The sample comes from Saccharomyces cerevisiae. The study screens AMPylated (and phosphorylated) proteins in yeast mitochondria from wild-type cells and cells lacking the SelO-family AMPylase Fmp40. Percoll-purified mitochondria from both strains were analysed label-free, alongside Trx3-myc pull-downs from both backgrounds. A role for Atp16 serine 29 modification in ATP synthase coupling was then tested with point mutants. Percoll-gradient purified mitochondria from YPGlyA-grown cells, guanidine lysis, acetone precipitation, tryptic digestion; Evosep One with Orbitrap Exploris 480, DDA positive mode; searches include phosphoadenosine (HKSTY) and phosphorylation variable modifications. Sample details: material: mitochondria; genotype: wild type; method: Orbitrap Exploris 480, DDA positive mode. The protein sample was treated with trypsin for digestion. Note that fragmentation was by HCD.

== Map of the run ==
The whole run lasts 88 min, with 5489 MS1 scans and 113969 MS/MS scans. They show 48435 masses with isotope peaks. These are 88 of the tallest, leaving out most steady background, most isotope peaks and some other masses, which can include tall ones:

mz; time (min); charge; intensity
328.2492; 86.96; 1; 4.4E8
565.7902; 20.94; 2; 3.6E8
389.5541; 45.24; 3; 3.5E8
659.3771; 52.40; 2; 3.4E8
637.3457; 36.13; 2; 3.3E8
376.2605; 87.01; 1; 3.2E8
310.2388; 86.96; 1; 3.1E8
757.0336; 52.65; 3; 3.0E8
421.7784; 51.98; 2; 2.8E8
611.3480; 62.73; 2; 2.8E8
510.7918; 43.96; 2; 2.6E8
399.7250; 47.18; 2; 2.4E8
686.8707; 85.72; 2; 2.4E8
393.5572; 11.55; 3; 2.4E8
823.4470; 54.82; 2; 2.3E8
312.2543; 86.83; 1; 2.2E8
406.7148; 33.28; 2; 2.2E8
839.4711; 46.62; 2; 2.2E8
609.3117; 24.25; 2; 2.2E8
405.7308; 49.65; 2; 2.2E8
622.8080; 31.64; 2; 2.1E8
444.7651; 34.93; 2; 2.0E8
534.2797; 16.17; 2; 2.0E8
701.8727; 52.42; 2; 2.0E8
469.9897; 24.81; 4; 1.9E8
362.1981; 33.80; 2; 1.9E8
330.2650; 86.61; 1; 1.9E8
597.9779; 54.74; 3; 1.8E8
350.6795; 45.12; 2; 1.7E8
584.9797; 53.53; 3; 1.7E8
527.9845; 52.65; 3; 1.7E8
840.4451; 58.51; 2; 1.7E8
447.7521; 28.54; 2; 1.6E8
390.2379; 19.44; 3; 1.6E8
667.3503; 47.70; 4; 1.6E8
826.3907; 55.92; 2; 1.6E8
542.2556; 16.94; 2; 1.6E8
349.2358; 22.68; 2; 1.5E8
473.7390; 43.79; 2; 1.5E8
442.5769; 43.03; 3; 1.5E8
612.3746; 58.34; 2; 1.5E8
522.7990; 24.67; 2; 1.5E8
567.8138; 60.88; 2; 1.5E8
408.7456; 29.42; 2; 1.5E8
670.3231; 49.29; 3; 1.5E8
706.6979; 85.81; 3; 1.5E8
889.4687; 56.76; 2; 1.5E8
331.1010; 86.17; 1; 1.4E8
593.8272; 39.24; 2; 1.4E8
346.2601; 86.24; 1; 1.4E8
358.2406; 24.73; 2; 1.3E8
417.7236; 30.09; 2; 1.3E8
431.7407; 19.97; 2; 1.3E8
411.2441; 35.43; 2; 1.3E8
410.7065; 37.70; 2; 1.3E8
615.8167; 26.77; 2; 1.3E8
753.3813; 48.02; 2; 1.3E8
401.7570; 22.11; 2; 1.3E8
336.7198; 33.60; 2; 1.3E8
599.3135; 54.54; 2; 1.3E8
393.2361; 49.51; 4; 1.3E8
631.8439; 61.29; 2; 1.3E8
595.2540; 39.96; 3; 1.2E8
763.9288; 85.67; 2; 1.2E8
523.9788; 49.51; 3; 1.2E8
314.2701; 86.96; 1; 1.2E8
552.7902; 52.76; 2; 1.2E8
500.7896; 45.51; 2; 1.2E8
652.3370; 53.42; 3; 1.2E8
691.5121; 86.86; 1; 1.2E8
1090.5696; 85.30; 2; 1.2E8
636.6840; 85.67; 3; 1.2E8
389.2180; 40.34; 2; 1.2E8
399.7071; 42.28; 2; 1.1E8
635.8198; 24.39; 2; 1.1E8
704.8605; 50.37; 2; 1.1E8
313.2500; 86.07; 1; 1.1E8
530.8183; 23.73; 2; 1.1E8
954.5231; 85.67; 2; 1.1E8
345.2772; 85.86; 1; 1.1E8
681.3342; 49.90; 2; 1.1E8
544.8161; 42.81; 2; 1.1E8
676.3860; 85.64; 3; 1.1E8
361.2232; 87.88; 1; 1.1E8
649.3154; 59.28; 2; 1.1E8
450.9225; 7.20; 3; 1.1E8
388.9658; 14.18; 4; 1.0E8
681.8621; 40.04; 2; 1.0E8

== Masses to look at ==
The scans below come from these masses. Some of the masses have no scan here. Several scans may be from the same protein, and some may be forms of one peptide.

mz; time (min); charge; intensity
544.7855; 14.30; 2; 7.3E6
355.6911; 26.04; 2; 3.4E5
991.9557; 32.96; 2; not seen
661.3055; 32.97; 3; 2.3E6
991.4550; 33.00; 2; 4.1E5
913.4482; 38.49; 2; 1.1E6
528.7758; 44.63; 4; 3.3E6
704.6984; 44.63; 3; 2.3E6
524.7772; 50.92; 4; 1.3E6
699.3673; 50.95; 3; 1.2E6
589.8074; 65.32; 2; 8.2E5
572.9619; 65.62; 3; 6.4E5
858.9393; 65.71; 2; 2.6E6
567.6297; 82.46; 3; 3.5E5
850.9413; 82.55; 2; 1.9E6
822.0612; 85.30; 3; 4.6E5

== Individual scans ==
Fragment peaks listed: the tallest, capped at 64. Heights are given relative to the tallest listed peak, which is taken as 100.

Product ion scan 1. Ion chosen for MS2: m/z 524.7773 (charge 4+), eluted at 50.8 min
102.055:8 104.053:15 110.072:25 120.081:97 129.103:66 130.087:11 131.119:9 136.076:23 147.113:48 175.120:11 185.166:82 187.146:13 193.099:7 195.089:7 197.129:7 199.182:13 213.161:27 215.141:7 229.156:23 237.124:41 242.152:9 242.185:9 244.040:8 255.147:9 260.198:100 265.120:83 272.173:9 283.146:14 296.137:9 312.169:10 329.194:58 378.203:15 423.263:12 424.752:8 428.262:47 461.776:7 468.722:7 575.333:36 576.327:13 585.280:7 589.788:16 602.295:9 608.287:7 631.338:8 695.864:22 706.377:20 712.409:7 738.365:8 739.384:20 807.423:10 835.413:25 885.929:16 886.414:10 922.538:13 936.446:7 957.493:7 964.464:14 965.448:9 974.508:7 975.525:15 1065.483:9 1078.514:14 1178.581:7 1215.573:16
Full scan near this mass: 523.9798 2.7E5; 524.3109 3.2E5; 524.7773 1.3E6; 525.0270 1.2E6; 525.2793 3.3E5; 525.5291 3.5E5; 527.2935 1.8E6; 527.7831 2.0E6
Top hit: VILTGHFLHNEEMFVGPR
Conf.: secure
Close rivals: n/a
Source protein: Cytochrome oxidase assembly protein SHY1 (SHY1, P53266)
Marked peaks: E immonium 102.055, M immonium 104.053, H immonium 110.072, F immonium 120.081, y(1) 175.120, a(2) 185.166, LT-CO internal 187.146, GH internal 195.089, LT-H2O internal 197.129, b(2) 213.161, LT internal 215.141, y(2)-NH3 255.147, y(2) 272.173, TGH internal 296.137, y(3)-NH3 312.169, y(3) 329.194, y(4) 428.262, y(5) 575.333, y(10) 2+ 608.287, b(11) 2+ 631.338, b(12) 2+ 695.864, y(6) 706.377, y(12) 2+ 738.365, y(7) 835.413, y(15) 2+ 885.929, y(8) 964.464, y(9) 1078.514, y(10) 1215.573

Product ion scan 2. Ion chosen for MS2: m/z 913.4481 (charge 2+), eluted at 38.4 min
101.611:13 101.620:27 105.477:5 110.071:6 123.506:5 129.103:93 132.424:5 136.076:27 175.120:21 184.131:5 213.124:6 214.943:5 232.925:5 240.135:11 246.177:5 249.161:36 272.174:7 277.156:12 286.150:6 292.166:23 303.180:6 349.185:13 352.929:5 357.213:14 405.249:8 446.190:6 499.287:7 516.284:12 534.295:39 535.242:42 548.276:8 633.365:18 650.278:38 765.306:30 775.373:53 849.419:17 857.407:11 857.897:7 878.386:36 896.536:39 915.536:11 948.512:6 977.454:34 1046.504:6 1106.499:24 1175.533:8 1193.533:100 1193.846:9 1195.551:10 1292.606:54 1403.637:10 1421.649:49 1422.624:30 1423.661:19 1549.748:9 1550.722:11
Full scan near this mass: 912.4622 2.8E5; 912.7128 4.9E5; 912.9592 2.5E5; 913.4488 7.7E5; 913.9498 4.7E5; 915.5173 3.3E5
Top hit: IYKEVSEVIDDGESSR
Conf.: secure
Close rivals: n/a
Source protein: Mitochondrial import inner membrane translocase subunit TIM44 (TIM44, Q01852)
Marked peaks: Y immonium 136.076, y(1) 175.120, a(2) 249.161, b(2) 277.156, YK internal 292.166, y(3) 349.185, KEV internal 357.213, b(3) 405.249, b(4)-H2O 516.284, b(4) 534.295, y(5) 535.242, b(5) 633.365, y(6) 650.278, y(7) 765.306, y(14) 2+ 775.373, y(8) 878.386, b(8) 948.512, y(9) 977.454, y(10) 1106.499, y(11)-H2O 1175.533, y(11) 1193.533, y(12) 1292.606, y(13)-H2O 1403.637, y(13) 1421.649, y(14) 1549.748

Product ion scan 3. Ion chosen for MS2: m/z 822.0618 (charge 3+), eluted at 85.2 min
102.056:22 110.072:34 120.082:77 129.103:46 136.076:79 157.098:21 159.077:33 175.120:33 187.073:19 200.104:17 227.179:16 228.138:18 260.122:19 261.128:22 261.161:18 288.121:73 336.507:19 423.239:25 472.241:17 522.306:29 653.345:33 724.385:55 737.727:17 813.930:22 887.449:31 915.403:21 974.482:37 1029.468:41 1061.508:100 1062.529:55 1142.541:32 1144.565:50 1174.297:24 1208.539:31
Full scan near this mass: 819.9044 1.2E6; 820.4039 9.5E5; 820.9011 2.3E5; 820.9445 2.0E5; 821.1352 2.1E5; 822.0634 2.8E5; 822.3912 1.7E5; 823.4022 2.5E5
Top hit: TGEIAAGDEANILM(ox)SSYAMVFTR as its M+1 isotope
Conf.: secure
Close rivals: n/a
Source protein: Mitochondrial import inner membrane translocase subunit TIM44 (TIM44, Q01852)
Marked peaks: E immonium 102.056, F immonium 120.082, Y immonium 136.076, b(2) 159.077, y(1) 175.120, GE internal 187.073, AAG internal 200.104, NI internal 228.138, a(3) 260.122, LM(ox) internal 261.128, b(3) 288.121, y(3) 423.239, b(5) 472.241, y(4) 522.306, y(5) 653.345, y(6) 724.385, y(7) 887.449, b(10) 915.403, y(8) 974.482, b(11) 1029.468, y(9) 1061.508, b(12) 1142.541, y(10) 1208.539

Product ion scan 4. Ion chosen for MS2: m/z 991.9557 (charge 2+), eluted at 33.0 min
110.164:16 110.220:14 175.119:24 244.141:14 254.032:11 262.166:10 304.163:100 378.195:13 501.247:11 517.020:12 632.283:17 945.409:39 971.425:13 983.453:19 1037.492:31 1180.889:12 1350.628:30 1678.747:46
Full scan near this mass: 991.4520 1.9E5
Top hit: SRQEMPTDQTIEFDER as its M+1 isotope
Conf.: probable
Close rivals: n/a
Source protein: Cytochrome oxidase assembly protein SHY1 (SHY1, P53266)
Marked peaks: y(1) 175.119, b(2) 244.141, y(2) 304.163, b(4) 501.247, b(5) 632.283, b(8) 945.409, y(8) 1037.492, y(11) 1350.628, b(14) 1678.747

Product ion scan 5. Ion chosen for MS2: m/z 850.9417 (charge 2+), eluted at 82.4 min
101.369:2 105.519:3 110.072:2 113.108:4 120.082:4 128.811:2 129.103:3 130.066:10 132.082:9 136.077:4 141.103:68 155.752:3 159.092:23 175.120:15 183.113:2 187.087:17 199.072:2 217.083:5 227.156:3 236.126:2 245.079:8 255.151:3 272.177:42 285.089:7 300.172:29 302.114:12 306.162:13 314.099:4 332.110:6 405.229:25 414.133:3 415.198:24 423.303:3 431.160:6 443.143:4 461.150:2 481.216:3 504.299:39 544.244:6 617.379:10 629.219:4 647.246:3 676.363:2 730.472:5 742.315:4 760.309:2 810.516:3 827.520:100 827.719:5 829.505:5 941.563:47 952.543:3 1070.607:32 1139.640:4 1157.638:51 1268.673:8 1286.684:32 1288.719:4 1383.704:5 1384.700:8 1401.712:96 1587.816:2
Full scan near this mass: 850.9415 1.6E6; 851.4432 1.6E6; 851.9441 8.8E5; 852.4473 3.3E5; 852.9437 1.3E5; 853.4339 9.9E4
Top hit: LWDESENPLIVVMR
Conf.: secure
Close rivals: n/a
Source protein: Mitochondrial import inner membrane translocase subunit TIM44 (TIM44, Q01852)
Marked peaks: W immonium 159.092, y(1) 175.120, ES-H2O internal 199.072, ES internal 217.083, DE internal 245.079, a(2) 272.177, b(2) 300.172, WD internal 302.114, y(2) 306.162, DES-H2O internal 314.099, DES internal 332.110, y(3) 405.229, b(3) 415.198, WDE internal 431.160, DESE internal 461.150, y(4) 504.299, b(4) 544.244, y(5) 617.379, y(6) 730.472, y(7) 827.520, y(8) 941.563, y(9) 1070.607, y(10) 1157.638, y(11)-H2O 1268.673, y(11) 1286.684, y(12)-H2O 1383.704, y(12) 1401.712

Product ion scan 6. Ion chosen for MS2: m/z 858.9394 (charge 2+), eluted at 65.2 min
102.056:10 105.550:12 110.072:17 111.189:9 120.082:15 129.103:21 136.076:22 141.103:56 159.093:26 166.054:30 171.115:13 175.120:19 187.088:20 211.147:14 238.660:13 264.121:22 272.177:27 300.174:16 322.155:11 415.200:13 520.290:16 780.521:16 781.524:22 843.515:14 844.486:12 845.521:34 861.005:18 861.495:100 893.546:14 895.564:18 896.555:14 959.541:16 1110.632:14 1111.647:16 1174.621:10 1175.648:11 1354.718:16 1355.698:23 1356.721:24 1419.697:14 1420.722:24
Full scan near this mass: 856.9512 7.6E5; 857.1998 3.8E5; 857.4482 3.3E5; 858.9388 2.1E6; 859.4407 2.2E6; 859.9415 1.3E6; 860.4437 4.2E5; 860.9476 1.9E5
Relative to scan 5, the neutral mass is about 16.00 Da heavier. Shared peaks include that scan's b(2), b(3) and y(1). Shifted by that mass: that scan's y(2) to 322.155, y(4) to 520.290, y(7) to 843.515.
Top hit: LWDESENPLIVVM(ox)R
Conf.: probable
Close rivals: n/a
Source protein: Mitochondrial import inner membrane translocase subunit TIM44 (TIM44, Q01852)
Marked peaks: E immonium 102.056, W immonium 159.093, y(1) 175.120, a(2) 272.177, b(2) 300.174, y(2) 322.155, b(3) 415.200, y(4) 520.290, y(7) 843.515

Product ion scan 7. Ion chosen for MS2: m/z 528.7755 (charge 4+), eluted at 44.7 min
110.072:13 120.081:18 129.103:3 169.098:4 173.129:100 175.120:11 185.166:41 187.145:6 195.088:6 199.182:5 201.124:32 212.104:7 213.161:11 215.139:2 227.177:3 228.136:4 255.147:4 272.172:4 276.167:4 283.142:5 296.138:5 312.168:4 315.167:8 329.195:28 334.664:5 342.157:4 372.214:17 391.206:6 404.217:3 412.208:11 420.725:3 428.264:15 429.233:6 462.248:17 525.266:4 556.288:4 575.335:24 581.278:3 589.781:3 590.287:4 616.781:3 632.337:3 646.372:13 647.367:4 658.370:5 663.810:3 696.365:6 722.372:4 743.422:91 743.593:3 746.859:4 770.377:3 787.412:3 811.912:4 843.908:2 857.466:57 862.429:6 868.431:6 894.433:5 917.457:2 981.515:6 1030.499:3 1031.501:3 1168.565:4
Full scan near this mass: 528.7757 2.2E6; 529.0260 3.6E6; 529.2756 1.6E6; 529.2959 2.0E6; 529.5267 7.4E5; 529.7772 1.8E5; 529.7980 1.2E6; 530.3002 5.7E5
Compared with scan 1, this peptide measures about 15.99 Da heavier. Recurring here: that scan's b(2), y(1), y(2), y(3), y(4) and y(5). Moved by the same mass: scan 1's y(6) to 722.372.
Top hit: VILTGHFLHNEEM(ox)FVGPR
Conf.: probable
Close rivals: n/a
Source protein: Cytochrome oxidase assembly protein SHY1 (SHY1, P53266)
Marked peaks: H immonium 110.072, F immonium 120.081, y(1) 175.120, a(2) 185.166, b(2) 213.161, y(2)-NH3 255.147, y(2) 272.172, TGH internal 296.138, y(3)-NH3 312.168, y(3) 329.195, GHF internal 342.157, y(4) 428.264, y(5) 575.335, y(6)-CH4SO 658.370, y(6) 722.372, y(7)-CH4SO 787.412, y(9)-CH4SO 1030.499, y(9)-CH4SO 13C 1031.501
Probable co-eluting peptide: SINPAIWTR/2 at m/z 529.29, with b(2) 201.124, y(2) 276.167, b(3) 315.167, y(3) 462.248, y(5) 646.372, y(6) 743.422, y(7) 857.466

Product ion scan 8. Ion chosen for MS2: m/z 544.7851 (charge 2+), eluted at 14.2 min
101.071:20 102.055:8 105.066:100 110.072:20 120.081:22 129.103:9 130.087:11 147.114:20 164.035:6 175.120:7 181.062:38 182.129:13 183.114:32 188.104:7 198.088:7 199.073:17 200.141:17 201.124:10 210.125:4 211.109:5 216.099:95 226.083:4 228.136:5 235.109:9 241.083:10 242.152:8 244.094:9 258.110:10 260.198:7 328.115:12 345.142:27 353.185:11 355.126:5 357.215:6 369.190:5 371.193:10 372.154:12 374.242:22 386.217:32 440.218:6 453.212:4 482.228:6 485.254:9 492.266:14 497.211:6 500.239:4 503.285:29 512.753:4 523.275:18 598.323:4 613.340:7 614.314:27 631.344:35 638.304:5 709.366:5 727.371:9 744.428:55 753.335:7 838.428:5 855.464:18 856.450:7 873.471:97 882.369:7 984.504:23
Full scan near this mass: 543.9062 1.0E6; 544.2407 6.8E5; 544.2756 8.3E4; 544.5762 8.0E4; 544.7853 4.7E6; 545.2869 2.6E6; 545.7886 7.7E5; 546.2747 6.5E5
Top hit: SQELQENIK
Conf.: secure
Close rivals: n/a
Source protein: Mitochondrial import inner membrane translocase subunit TIM44 (TIM44, Q01852)
Marked peaks: Q immonium 101.071, E immonium 102.055, y(1)-H2O 129.103, y(1)-NH3 130.087, y(1) 147.114, a(2) 188.104, b(2)-H2O 198.088, b(2)-NH3 199.073, NI-CO internal 200.141, b(2) 216.099, EN-H2O internal 226.083, NI internal 228.136, LQ internal 242.152, EN internal 244.094, QE internal 258.110, y(2) 260.198, b(3)-NH3 328.115, b(3) 345.142, QEL-H2O internal 353.185, y(3)-NH3 357.215, QEL internal 371.193, QEN internal 372.154, y(3) 374.242, b(4)-H2O 440.218, y(8)-H2O 2+ 492.266, ELQE internal 500.239, y(4) 503.285, y(5)-NH3 614.314, y(5) 631.344, y(6) 744.428, y(7)-H2O 855.464, y(7)-NH3 856.450, y(7) 873.471, y(8)-NH3 984.504

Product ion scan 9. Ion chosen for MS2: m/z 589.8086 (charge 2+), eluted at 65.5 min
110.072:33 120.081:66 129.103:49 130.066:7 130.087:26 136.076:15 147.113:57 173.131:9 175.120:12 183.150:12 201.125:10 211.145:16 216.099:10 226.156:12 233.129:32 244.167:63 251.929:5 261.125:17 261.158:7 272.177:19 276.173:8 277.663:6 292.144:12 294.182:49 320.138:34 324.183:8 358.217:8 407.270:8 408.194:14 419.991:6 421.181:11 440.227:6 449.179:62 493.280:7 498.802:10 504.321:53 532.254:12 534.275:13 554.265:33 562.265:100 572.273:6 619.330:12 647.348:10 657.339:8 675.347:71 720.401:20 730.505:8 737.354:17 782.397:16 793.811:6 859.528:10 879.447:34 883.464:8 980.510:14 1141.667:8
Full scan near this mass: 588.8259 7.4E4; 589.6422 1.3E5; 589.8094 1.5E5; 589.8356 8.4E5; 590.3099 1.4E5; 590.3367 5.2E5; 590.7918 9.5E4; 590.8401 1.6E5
Top hit: no confident match

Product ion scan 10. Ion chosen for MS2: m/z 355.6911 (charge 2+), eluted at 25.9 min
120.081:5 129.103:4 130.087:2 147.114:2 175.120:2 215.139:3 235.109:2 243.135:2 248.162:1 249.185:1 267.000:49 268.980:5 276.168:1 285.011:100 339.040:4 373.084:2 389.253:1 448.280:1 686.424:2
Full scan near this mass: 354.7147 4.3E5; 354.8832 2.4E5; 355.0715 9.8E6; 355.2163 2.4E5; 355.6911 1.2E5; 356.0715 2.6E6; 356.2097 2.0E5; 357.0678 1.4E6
Top hit: no reliable match

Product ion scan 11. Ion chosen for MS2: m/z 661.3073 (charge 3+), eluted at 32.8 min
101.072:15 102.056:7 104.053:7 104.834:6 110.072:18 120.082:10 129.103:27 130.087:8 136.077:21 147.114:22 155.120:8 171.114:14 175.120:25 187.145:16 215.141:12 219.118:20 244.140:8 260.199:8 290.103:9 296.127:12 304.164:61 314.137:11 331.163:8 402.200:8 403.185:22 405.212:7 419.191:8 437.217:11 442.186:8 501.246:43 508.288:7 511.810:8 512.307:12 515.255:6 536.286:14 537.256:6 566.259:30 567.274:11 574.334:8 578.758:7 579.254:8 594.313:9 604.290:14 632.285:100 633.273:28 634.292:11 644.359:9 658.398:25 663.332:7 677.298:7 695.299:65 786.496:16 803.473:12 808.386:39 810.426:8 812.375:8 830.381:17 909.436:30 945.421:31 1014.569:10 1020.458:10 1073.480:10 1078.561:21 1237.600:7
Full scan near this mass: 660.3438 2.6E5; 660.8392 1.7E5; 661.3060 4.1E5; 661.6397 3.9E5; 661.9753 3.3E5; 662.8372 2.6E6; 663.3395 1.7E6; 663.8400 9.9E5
Top hit: SRQEMPTDQTIEFDER
Conf.: secure
Close rivals: n/a
Source protein: Cytochrome oxidase assembly protein SHY1 (SHY1, P53266)
Marked peaks: Q immonium 101.072, E immonium 102.056, M immonium 104.053, F immonium 120.082, y(1) 175.120, TI-CO internal 187.145, TI internal 215.141, b(2) 244.140, PTD-H2O internal 296.127, y(2) 304.164, PTD internal 314.137, y(3) 419.191, b(4) 501.246, y(4) 566.259, b(10)-H2O 2+ 578.758, b(10)-NH3 2+ 579.254, a(5) 604.290, b(5) 632.285, y(5)-H2O 677.298, y(5) 695.299, y(6) 808.386, b(7)-H2O 812.375, b(7) 830.381, y(7) 909.436, b(8) 945.421, y(8)-NH3 1020.458, b(9) 1073.480

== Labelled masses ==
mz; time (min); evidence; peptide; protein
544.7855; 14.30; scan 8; SQELQENIK; TIM44
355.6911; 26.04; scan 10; unknown; -
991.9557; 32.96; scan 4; SRQEMPTDQTIEFDER as its M+1 isotope; SHY1
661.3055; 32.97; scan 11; SRQEMPTDQTIEFDER; SHY1
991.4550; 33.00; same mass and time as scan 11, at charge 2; SRQEMPTDQTIEFDER; SHY1
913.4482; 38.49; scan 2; IYKEVSEVIDDGESSR; TIM44
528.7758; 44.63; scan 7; VILTGHFLHNEEM(ox)FVGPR; SHY1
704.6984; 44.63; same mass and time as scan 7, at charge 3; VILTGHFLHNEEM(ox)FVGPR; SHY1
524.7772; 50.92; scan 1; VILTGHFLHNEEMFVGPR; SHY1
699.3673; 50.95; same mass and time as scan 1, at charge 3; VILTGHFLHNEEMFVGPR; SHY1
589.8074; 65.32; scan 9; unknown; -
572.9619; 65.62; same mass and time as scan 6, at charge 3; LWDESENPLIVVM(ox)R; TIM44
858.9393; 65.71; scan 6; LWDESENPLIVVM(ox)R; TIM44
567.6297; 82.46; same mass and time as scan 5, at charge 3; LWDESENPLIVVMR; TIM44
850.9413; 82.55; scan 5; LWDESENPLIVVMR; TIM44
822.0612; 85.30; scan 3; TGEIAAGDEANILM(ox)SSYAMVFTR as its M+1 isotope; TIM44

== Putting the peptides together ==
- Scans 1, 4, 7 and 11: 2 peptides of Cytochrome oxidase assembly protein SHY1 (SHY1, P53266). These scans cover residues 133-150 and 305-320 of its 389 residues.
- Scans 2, 3, 5, 6 and 8: 4 peptides of Mitochondrial import inner membrane translocase subunit TIM44 (TIM44, Q01852). These scans cover residues 65-73, 155-170, 242-255 and 382-404 of its 431 residues.